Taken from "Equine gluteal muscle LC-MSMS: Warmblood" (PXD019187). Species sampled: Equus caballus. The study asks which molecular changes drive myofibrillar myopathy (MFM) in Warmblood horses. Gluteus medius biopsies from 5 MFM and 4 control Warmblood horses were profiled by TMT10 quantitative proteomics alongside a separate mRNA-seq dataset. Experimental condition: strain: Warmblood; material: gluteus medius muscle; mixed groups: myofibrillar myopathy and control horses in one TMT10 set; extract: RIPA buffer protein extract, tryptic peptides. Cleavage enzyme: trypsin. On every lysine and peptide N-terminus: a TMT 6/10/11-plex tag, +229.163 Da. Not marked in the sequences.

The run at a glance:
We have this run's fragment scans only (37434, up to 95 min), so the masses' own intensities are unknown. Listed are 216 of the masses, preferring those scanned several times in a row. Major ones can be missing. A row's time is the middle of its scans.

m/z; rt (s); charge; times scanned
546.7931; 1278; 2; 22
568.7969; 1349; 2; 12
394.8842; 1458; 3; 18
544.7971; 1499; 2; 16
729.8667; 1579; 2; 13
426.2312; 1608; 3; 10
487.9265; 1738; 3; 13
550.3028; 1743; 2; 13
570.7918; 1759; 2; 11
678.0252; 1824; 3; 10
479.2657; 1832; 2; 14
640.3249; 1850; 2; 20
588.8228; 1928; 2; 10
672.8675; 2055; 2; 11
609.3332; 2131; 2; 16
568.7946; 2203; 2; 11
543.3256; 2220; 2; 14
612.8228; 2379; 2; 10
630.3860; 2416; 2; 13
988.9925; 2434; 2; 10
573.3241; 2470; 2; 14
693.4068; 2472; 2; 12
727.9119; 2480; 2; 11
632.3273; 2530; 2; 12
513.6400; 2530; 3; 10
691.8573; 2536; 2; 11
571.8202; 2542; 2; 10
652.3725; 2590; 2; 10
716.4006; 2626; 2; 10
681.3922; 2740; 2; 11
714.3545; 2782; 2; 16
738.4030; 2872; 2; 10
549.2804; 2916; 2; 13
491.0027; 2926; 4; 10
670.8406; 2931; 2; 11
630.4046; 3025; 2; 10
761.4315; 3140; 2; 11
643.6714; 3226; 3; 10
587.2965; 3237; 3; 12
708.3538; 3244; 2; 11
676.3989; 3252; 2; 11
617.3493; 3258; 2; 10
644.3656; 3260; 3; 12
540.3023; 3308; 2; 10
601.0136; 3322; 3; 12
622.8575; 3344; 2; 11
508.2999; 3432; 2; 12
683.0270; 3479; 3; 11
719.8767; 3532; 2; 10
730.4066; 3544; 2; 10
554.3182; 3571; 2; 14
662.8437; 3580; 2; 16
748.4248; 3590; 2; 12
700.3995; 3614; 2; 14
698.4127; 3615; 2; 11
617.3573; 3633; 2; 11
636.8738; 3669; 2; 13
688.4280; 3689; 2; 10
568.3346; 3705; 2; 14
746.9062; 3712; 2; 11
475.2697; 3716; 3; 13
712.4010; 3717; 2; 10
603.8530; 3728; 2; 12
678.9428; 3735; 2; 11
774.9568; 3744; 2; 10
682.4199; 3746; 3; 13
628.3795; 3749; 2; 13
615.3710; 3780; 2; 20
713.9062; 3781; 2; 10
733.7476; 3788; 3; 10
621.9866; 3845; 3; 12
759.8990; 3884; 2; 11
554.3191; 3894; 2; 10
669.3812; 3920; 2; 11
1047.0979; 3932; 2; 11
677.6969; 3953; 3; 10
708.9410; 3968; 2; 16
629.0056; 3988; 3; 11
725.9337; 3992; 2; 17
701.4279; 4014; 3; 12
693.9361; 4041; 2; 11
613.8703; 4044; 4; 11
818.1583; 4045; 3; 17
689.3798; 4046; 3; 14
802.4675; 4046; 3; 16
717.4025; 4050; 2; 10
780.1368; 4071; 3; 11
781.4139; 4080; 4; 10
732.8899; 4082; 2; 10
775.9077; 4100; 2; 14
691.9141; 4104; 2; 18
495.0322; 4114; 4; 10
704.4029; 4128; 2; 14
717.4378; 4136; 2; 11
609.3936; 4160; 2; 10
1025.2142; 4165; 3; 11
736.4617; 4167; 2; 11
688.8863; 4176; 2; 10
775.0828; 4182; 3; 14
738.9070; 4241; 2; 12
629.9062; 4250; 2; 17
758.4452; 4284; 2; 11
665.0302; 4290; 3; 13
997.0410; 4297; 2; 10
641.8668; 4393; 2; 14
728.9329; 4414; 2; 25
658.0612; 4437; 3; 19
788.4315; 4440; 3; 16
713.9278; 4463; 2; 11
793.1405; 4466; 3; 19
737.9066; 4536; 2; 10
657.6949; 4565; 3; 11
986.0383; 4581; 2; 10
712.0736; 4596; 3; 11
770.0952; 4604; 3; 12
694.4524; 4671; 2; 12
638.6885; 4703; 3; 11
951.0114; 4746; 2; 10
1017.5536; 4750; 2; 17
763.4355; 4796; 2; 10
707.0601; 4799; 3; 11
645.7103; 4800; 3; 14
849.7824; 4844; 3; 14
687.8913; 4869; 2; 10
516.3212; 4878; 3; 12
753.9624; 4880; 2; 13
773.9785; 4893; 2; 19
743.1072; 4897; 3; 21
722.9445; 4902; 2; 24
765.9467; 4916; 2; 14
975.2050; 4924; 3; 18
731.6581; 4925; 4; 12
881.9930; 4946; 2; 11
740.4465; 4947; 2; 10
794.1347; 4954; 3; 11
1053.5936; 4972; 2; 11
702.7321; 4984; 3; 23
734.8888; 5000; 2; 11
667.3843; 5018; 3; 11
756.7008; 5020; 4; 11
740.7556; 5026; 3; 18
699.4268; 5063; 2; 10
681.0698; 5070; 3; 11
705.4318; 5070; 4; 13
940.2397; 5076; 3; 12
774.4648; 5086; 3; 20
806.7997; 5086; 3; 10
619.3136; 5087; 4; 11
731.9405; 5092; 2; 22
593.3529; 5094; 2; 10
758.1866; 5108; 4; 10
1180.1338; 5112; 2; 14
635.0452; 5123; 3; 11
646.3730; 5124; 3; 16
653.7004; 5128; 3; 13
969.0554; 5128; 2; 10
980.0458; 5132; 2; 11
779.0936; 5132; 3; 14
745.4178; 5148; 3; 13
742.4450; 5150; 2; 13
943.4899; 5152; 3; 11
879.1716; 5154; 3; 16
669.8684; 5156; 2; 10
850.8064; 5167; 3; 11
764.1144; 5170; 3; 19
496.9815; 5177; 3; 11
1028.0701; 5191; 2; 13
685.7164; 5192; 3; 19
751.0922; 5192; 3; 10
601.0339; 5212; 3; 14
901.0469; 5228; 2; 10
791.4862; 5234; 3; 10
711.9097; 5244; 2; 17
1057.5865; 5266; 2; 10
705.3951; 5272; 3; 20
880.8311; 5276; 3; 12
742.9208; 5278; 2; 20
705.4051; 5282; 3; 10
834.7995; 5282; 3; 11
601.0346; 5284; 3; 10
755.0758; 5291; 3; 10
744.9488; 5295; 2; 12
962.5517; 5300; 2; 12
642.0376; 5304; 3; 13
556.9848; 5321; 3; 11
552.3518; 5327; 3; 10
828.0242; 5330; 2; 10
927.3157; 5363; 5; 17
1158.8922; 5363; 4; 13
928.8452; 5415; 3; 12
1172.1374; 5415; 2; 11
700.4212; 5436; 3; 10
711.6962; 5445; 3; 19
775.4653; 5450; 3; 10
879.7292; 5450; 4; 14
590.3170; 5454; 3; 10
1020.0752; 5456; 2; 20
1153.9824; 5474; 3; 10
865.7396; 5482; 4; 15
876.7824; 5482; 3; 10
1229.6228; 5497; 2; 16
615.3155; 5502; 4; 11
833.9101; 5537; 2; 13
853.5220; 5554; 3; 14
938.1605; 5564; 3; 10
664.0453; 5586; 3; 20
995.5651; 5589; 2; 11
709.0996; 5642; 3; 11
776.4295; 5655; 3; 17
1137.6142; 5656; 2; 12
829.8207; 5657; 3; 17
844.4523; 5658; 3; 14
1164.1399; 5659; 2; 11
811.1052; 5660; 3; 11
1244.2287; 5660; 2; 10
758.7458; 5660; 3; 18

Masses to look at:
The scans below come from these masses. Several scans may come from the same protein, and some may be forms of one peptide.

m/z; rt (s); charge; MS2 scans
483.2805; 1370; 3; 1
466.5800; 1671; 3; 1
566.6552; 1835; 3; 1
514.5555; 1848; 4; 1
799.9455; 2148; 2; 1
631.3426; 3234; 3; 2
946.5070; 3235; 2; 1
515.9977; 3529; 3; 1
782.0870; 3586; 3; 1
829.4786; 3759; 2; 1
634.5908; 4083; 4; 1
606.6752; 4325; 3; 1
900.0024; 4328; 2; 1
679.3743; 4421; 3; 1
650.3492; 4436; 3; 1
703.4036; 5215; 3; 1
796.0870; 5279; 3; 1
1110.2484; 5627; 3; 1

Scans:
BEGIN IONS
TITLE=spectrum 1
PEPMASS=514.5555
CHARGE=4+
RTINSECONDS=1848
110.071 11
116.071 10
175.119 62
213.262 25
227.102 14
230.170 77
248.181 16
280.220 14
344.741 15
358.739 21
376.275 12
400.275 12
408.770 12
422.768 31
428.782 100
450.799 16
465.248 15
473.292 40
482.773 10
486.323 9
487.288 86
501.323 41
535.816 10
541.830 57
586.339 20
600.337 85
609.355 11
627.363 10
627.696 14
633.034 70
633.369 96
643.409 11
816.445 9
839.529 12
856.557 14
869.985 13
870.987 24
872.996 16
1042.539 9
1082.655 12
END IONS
Match: KEQEPEPVKQR
Probability correct: 99%
Source protein: Protein phosphatase 1 regulatory subunit 3A (PPP1R3A, A0A5F5Q4B8)
Marked peaks:
175.119: y1
856.557: y5
428.782: y5^2
1082.655: y7
541.830: y7^2
358.739: b2^2
422.768: b3^2
487.288: b4^2
535.816: b5^2
600.337: b6^2
643.409: y3-17
839.529: y5-17
227.102: int. EP
486.323: int. KQ
230.170: cleaved tag

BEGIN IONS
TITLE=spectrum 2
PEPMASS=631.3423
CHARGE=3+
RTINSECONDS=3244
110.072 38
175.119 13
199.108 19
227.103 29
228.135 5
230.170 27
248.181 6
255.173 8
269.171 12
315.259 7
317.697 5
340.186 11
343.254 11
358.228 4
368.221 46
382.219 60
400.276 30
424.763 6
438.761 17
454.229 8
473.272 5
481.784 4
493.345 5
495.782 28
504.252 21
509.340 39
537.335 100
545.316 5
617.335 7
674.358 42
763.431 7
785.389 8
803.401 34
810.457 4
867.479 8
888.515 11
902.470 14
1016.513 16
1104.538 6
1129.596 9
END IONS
Match: IGHPELNVEGIGASNR
Probability correct: 99%
Source protein: Protein phosphatase 1 regulatory subunit 3A (PPP1R3A, A0A5F5Q4B8)
Marked peaks:
175.119: y1
504.252: y5
617.335: y6
674.358: y7
803.401: y8
902.470: y9
1016.513: y10
1129.596: y11
343.254: b1
400.276: b2
537.335: b3
269.171: b3^2
317.697: b4^2
763.431: b5
382.219: b5^2
438.761: b6^2
495.782: b7^2
545.316: b8^2
785.389: y8-18
315.259: a1
509.340: a3
199.108: int. PE-28
227.103: int. PE
228.135: int. LN
340.186: int. PEL
454.229: int. PELN
110.072: imm(H)
230.170: cleaved tag

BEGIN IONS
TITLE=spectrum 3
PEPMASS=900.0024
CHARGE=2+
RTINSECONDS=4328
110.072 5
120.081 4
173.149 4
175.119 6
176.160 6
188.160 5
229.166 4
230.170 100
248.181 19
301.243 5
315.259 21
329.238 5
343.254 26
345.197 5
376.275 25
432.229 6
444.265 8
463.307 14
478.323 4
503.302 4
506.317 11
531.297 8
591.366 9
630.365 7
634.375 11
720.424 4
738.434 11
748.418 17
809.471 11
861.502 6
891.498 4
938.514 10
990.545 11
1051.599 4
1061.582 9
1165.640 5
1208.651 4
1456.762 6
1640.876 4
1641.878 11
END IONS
Match: IYQNIEAFQSK
Probability correct: 99%
Source protein: 2,4-dienoyl-CoA reductase [(3E)-enoyl-CoA-producing], mitochondrial (DECR1, F6YPT0)
Marked peaks:
376.275: y1
463.307: y2
591.366: y3
738.434: y4
809.471: y5
938.514: y6
1051.599: y7
1165.640: y8
1456.762: y10
343.254: b1
506.317: b2
634.375: b3
748.418: b4
861.502: b5
990.545: b6
1061.582: b7
1208.651: b8
720.424: y4-18
315.259: a1
478.323: a2
891.498: precursor-17^2
120.081: imm(F)
230.170: cleaved tag

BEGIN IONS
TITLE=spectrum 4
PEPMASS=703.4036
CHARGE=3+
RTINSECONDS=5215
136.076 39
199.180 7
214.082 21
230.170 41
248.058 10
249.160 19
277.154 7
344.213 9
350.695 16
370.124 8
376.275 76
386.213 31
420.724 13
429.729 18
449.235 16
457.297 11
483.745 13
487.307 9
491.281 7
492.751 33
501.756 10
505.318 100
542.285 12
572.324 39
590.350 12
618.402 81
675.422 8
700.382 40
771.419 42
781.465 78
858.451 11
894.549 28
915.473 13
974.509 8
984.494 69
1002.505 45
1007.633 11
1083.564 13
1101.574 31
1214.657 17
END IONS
Match: NLDQASGSVLLYLEK
Probability correct: 99%
Source protein: Adiponectin D (ADID, A0A9R1SF53)
Marked peaks:
376.275: y1
505.318: y2
618.402: y3
781.465: y4
894.549: y5
1007.633: y6
344.213: b1
457.297: b2
572.324: b3
700.382: b4
771.419: b5
858.451: b6
915.473: b7
1002.505: b8
1101.574: b9
1214.657: b10
487.307: y2-18
984.494: b8-18
1083.564: b9-18
974.509: a8
249.160: int. LY-28
277.154: int. LY
136.076: imm(Y)
230.170: cleaved tag

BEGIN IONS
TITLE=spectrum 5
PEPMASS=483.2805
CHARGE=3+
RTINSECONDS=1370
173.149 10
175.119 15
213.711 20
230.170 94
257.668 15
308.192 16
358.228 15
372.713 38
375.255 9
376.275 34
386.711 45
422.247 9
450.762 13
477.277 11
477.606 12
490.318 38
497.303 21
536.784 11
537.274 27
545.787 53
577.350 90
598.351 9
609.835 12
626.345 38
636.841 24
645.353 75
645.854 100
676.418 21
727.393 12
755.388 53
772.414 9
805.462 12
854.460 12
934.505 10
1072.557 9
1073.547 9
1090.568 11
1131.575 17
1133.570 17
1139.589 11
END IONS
Match: QREEVSNK
Probability correct: 99%
Source protein: Protein phosphatase 1 regulatory subunit 3A (PPP1R3A, A0A5F5Q4B8)
Marked peaks:
376.275: y1
490.318: y2
577.350: y3
676.418: y4
805.462: y5
934.505: y6
358.228: b1
257.668: b2^2
772.414: b4
386.711: b4^2
1072.557: b7
536.784: b7^2
497.303: b2-17
626.345: b3-17
755.388: b4-17
854.460: b5-17
477.277: precursor-18^3
477.606: precursor-17^3
230.170: cleaved tag
1073.547: b7 isotope

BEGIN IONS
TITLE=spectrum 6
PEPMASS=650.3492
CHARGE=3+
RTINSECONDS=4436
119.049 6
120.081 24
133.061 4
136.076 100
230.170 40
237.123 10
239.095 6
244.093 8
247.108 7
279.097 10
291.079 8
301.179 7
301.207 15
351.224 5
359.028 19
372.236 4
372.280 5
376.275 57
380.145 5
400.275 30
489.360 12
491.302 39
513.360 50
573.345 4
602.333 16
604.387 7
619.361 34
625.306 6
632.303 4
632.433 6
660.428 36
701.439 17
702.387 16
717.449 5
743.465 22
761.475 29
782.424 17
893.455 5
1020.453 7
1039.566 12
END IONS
Match: AVLFTYDQYQDK
Probability correct: 99%
Source protein: Adiponectin D (ADID, A0A9R1SF53)
Marked peaks:
376.275: y1
491.302: y2
619.361: y3
782.424: y4
301.207: b1
400.275: b2
513.360: b3
660.428: b4
761.475: b5
1039.566: b7
602.333: y3-17
301.179: y3-18^2
893.455: y5-17
743.465: b5-18
372.280: a2
632.433: a4
244.093: int. DQ
279.097: int. YD
380.145: int. TYD
120.081: imm(F)
136.076: imm(Y)
230.170: cleaved tag

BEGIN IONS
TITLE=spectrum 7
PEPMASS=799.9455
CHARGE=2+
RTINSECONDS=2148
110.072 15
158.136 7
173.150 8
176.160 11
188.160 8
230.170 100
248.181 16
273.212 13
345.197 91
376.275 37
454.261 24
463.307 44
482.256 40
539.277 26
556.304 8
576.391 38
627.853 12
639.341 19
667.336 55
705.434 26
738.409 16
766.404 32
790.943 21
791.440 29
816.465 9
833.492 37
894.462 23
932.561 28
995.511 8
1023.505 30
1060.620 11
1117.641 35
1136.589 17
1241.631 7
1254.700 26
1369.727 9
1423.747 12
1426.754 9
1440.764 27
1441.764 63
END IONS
Match: DHGQVQELSK
Probability correct: 99%
Source protein: Protein phosphatase 1 regulatory subunit 3A (PPP1R3A, A0A5F5Q4B8)
Marked peaks:
376.275: y1
463.307: y2
576.391: y3
705.434: y4
833.492: y5
932.561: y6
1060.620: y7
1117.641: y8
1254.700: y9
627.853: y9^2
345.197: b1
482.256: b2
539.277: b3
667.336: b4
766.404: b5
894.462: b6
1023.505: b7
1136.589: b8
816.465: y5-17
454.261: a2
639.341: a4
738.409: a5
995.511: a7
790.943: precursor-18^2
791.440: precursor-17^2
110.072: imm(H)
230.170: cleaved tag

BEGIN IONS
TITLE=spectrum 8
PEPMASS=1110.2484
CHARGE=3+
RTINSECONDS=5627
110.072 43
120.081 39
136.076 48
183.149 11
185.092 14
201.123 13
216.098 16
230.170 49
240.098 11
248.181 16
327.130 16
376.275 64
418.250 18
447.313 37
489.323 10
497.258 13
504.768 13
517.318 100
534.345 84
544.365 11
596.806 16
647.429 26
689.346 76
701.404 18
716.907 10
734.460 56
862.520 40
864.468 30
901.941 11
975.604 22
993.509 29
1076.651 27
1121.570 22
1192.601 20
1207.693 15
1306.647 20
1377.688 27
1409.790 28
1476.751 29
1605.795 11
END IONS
Match: TSVPSYEQANAVENTVTTMTLQSISAK
Probability correct: 99%
Source protein: Protein phosphatase 1 regulatory subunit 3A (PPP1R3A, A0A5F5Q4B8)
Marked peaks:
376.275: y1
447.313: y2
534.345: y3
647.429: y4
734.460: y5
862.520: y6
975.604: y7
1076.651: y8
1207.693: y9
1409.790: y11
418.250: b2
517.318: b3
701.404: b5
864.468: b6
993.509: b7
1121.570: b8
1192.601: b9
1306.647: b10
1377.688: b11
1476.751: b12
1605.795: b13
489.323: a3
185.092: int. PS
201.123: int. TV
216.098: int. NT
136.076: imm(Y)
230.170: cleaved tag

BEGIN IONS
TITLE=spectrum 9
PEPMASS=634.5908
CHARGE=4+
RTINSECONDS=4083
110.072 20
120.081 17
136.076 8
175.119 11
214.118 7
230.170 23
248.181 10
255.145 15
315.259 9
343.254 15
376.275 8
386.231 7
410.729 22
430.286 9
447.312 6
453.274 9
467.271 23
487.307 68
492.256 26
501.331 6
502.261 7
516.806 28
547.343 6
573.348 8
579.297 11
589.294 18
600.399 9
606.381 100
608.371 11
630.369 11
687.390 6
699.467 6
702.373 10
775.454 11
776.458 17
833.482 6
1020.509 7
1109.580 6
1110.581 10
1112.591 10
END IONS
Match: IAGHPDIVINNAAGNFISPTER
Probability correct: 99%
Source protein: 2,4-dienoyl-CoA reductase [(3E)-enoyl-CoA-producing], mitochondrial (DECR1, F6YPT0)
Marked peaks:
175.119: y1
502.261: y4
589.294: y5
702.373: y6
1020.509: y9
343.254: b1
608.371: b4
410.729: b6^2
467.271: b7^2
516.806: b8^2
573.348: b9^2
630.369: b10^2
687.390: b11^2
315.259: a1
110.072: imm(H)
120.081: imm(F)
230.170: cleaved tag

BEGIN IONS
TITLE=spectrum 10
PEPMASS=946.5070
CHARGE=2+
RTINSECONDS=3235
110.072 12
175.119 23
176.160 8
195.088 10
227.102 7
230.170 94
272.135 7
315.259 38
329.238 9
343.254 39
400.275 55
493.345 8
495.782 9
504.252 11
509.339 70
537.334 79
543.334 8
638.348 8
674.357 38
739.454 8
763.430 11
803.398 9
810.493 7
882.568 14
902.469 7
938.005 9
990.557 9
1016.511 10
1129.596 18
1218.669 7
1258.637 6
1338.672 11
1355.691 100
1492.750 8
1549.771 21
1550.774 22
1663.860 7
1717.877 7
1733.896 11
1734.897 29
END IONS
The same neutral mass as scan 2, in a different charge state and at about the same time. Recurring here: that scan's b5, y1, y5, y7, y8, y9, y10 and y11.
Match: IGHPELNVEGIGASNR
Probability correct: 99%
Source protein: Protein phosphatase 1 regulatory subunit 3A (PPP1R3A, A0A5F5Q4B8)
Marked peaks:
175.119: y1
504.252: y5
674.357: y7
803.398: y8
902.469: y9
1016.511: y10
1129.596: y11
1258.637: y12
1355.691: y13
1492.750: y14
1549.771: y15
343.254: b1
400.275: b2
537.334: b3
763.430: b5
990.557: b7
1218.669: b9
638.348: b10^2
272.135: y2-17
1338.672: y13-17
315.259: a1
509.339: a3
938.005: precursor-17^2
195.088: int. GH
227.102: int. PE
110.072: imm(H)
230.170: cleaved tag
1550.774: y15 isotope

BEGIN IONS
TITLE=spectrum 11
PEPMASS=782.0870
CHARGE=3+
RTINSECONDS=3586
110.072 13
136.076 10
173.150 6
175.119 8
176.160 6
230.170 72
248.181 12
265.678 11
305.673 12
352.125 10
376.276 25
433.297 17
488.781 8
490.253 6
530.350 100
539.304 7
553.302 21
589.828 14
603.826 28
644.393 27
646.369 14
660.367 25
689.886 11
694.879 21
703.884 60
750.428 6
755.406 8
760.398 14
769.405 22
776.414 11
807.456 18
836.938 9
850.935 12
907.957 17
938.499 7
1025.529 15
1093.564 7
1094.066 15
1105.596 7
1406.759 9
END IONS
Match: MEKEETISMYNPGK
Probability correct: 99%
Source protein: Protein phosphatase 1 regulatory subunit 3A (PPP1R3A, A0A5F5Q4B8)
Marked peaks:
376.276: y1
433.297: y2
530.350: y3
265.678: y3^2
644.393: y4
807.456: y5
938.499: y6
1025.529: y7
490.253: b2
488.781: b4^2
1105.596: b5
553.302: b5^2
603.826: b6^2
660.367: b7^2
1406.759: b8
703.884: b8^2
769.405: b9^2
850.935: b10^2
907.957: b11^2
694.879: b8-18^2
760.398: b9-18^2
776.414: precursor-17^3
136.076: imm(Y)
230.170: cleaved tag

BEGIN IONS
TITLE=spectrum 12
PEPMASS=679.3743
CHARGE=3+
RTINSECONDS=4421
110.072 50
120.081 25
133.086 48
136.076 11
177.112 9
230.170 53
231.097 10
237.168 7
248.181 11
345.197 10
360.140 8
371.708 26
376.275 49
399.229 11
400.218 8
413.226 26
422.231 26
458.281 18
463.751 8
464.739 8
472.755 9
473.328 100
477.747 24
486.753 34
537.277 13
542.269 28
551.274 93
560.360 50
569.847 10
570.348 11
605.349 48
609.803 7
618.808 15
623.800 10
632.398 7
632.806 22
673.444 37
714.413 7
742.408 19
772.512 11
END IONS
Match: DIFHTEEYVLSPK
Probability correct: 99%
Source protein: Protein phosphatase 1 regulatory subunit 3A (PPP1R3A, A0A5F5Q4B8)
Marked peaks:
376.275: y1
473.328: y2
237.168: y2^2
560.360: y3
673.444: y4
772.512: y5
345.197: b1
458.281: b2
605.349: b3
742.408: b4
371.708: b4^2
422.231: b5^2
486.753: b6^2
551.274: b7^2
632.806: b8^2
413.226: b5-18^2
477.747: b6-18^2
542.269: b7-18^2
623.800: b8-18^2
714.413: a4
231.097: int. TE
360.140: int. TEE
110.072: imm(H)
120.081: imm(F)
136.076: imm(Y)
230.170: cleaved tag

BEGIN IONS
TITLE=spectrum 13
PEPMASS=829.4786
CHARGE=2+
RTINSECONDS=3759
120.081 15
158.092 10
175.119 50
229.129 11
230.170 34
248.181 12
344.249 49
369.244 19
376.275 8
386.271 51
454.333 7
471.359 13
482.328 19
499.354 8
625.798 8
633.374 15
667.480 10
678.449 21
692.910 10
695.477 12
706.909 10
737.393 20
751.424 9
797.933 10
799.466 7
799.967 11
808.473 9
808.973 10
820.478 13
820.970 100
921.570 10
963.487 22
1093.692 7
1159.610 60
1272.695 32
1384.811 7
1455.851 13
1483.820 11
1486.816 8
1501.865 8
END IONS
Match: RLPVPESISGFAR
Probability correct: 99%
Source protein: CDGSH iron-sulfur domain-containing protein 2 (CISD2, A0A9L0TJ72)
Marked peaks:
175.119: y1
737.393: y7
963.487: y9
1159.610: y11
1272.695: y12
386.271: b1
499.354: b2
695.477: b4
921.570: b6
633.374: b10^2
706.909: b11^2
158.092: y1-17
229.129: y2-17
482.328: b2-17
678.449: b4-17
471.359: a2
667.480: a4
820.478: precursor-18^2
820.970: precursor-17^2
120.081: imm(F)
230.170: cleaved tag

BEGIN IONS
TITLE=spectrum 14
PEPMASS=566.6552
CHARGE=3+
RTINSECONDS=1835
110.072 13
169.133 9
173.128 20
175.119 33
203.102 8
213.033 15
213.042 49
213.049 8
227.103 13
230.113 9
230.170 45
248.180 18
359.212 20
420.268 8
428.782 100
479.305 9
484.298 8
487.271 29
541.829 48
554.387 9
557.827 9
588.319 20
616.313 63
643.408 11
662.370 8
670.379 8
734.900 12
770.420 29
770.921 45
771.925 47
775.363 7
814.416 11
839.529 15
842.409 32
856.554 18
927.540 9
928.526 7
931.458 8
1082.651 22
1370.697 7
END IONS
Compared with scan 1, this peptide measures about 357.25 Da lighter. Recurring here: that scan's y1, y5, y5^2, y7 and y7^2.
Match: EQEPEPVKQR
Probability correct: 99%
Source protein: Protein phosphatase 1 regulatory subunit 3A (PPP1R3A, A0A5F5Q4B8)
Marked peaks:
175.119: y1
856.554: y5
428.782: y5^2
1082.651: y7
541.829: y7^2
670.379: y9^2
359.212: b1
487.271: b2
616.313: b3
842.409: b5
643.408: y3-17
839.529: y5-17
420.268: y5-17^2
484.298: y6-18^2
588.319: a3
814.416: a5
227.103: int. EP
554.387: int. PVK
230.170: cleaved tag

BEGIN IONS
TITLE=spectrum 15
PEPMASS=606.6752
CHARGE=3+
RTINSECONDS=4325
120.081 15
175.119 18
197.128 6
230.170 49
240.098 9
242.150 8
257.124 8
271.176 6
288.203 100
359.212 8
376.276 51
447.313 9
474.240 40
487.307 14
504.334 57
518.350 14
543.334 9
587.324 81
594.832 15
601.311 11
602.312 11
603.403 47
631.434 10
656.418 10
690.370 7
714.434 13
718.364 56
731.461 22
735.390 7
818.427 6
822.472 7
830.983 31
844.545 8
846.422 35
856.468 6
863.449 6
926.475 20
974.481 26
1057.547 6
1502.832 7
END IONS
Match: EDLMQQLQVQK
Probability correct: 99%
Source protein: Protein phosphatase 1 regulatory subunit 3A (PPP1R3A, A0A5F5Q4B8)
Marked peaks:
376.276: y1
504.334: y2
603.403: y3
731.461: y4
844.545: y5
359.212: b1
474.240: b2
587.324: b3
718.364: b4
846.422: b5
974.481: b6
487.307: y2-17
714.434: y4-17
690.370: a4
818.427: a5
242.150: int. QL
257.124: int. QQ
230.170: cleaved tag

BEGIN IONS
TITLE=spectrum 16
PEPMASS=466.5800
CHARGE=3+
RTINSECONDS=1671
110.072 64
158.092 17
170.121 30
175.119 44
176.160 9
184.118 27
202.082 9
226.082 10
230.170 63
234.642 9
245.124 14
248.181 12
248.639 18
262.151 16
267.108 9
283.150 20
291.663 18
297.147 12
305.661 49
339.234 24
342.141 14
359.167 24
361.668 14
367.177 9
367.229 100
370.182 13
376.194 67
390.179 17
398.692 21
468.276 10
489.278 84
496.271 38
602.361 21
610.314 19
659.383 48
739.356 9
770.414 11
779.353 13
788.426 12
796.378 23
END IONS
Match: HENEGLINSR
Probability correct: 99%
Source protein: Protein phosphatase 1 regulatory subunit 3A (PPP1R3A, A0A5F5Q4B8)
Marked peaks:
175.119: y1
262.151: y2
376.194: y3
489.278: y4
602.361: y5
659.383: y6
788.426: y7
367.229: b1
184.118: b1^2
496.271: b2
248.639: b2^2
610.314: b3
305.661: b3^2
739.356: b4
370.182: b4^2
796.378: b5
398.692: b5^2
158.092: y1-17
245.124: y2-17
359.167: y3-17
770.414: y7-18
297.147: b3-17^2
361.668: b4-17^2
779.353: b5-17
390.179: b5-17^2
339.234: a1
468.276: a2
202.082: int. NS
110.072: imm(H)
230.170: cleaved tag

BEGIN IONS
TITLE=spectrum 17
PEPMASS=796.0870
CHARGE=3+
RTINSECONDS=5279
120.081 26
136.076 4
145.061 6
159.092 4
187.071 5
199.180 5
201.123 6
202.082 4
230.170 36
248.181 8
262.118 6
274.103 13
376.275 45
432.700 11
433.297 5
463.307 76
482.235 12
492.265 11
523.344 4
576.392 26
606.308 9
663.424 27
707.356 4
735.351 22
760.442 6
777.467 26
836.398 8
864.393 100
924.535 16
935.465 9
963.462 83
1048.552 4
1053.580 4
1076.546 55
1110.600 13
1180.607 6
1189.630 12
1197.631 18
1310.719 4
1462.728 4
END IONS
Match: FDGGEEVLISGEFNSLSK
Probability correct: 99%
Source protein: 2,4-dienoyl-CoA reductase [(3E)-enoyl-CoA-producing], mitochondrial (DECR1, F6YPT0)
Marked peaks:
376.275: y1
463.307: y2
576.392: y3
663.424: y4
777.467: y5
924.535: y6
1053.580: y7
1110.600: y8
1197.631: y9
1310.719: y10
492.265: b2
606.308: b4
735.351: b5
864.393: b6
963.462: b7
1076.546: b8
1189.630: b9
1462.728: b12
760.442: y5-17
1180.607: y9-17
707.356: a5
836.398: a6
935.465: a7
1048.552: a8
145.061: int. SG
187.071: int. GE
201.123: int. IS
202.082: int. NS
262.118: int. FN
274.103: int. SGE
120.081: imm(F)
230.170: cleaved tag

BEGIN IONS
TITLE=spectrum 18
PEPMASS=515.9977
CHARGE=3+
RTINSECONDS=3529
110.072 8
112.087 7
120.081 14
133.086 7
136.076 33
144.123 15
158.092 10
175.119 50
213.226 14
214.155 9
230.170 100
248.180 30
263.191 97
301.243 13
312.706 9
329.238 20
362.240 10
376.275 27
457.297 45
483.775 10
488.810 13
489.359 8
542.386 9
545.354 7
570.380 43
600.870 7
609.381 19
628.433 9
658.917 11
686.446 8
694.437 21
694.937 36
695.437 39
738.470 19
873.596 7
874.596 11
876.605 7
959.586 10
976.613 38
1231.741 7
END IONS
Match: VQLPAYLKR
Probability correct: 99%
Source protein: CDGSH iron-sulfur domain-containing protein 2 (CISD2, A0A9L0TJ72)
Marked peaks:
175.119: y1
976.613: y6
488.810: y6^2
545.354: y7^2
609.381: y8^2
329.238: b1
457.297: b2
570.380: b3
738.470: b5
686.446: b8^2
158.092: y1-17
628.433: y3-17
959.586: y6-17
600.870: y8-17^2
301.243: a1
542.386: a3
112.087: imm(R-17)
136.076: imm(Y)
230.170: cleaved tag

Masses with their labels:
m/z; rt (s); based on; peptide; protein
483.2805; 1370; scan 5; QREEVSNK; PPP1R3A
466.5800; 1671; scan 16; HENEGLINSR; PPP1R3A
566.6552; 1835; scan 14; EQEPEPVKQR; PPP1R3A
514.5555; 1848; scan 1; KEQEPEPVKQR; PPP1R3A
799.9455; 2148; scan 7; DHGQVQELSK; PPP1R3A
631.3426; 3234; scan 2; IGHPELNVEGIGASNR; PPP1R3A
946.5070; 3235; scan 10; IGHPELNVEGIGASNR; PPP1R3A
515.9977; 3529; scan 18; VQLPAYLKR; CISD2
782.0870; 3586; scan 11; MEKEETISMYNPGK; PPP1R3A
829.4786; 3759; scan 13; RLPVPESISGFAR; CISD2
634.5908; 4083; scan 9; IAGHPDIVINNAAGNFISPTER; DECR1
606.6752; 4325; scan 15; EDLMQQLQVQK; PPP1R3A
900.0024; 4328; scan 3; IYQNIEAFQSK; DECR1
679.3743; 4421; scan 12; DIFHTEEYVLSPK; PPP1R3A
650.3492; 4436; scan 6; AVLFTYDQYQDK; ADID
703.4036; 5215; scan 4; NLDQASGSVLLYLEK; ADID
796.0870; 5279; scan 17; FDGGEEVLISGEFNSLSK; DECR1
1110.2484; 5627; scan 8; TSVPSYEQANAVENTVTTMTLQSISAK; PPP1R3A

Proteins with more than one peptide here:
- Scans 1, 2, 5, 7, 8, 10, 11, 12, 14, 15 and 16: 10 peptides of Protein phosphatase 1 regulatory subunit 3A (PPP1R3A, A0A5F5Q4B8). These scans cover residues 99-111, 119-129, 236-252, 574-589, 848-861, 912-921, 954-980 and 1057-1066 of its 1152 residues.
- Scans 3, 9 and 17: 3 peptides of 2,4-dienoyl-CoA reductase [(3E)-enoyl-CoA-producing], mitochondrial (DECR1, F6YPT0). These scans cover residues 28-38, 130-151 and 295-312 of its 331 residues.
- Scans 4 and 6: 2 peptides of Adiponectin D (ADID, A0A9R1SF53). These scans cover residues 238-264 of its 301 residues.
- Scans 13 and 18: 2 peptides of CDGSH iron-sulfur domain-containing protein 2 (CISD2, A0A9L0TJ72). These scans cover residues 12-32 of its 176 residues.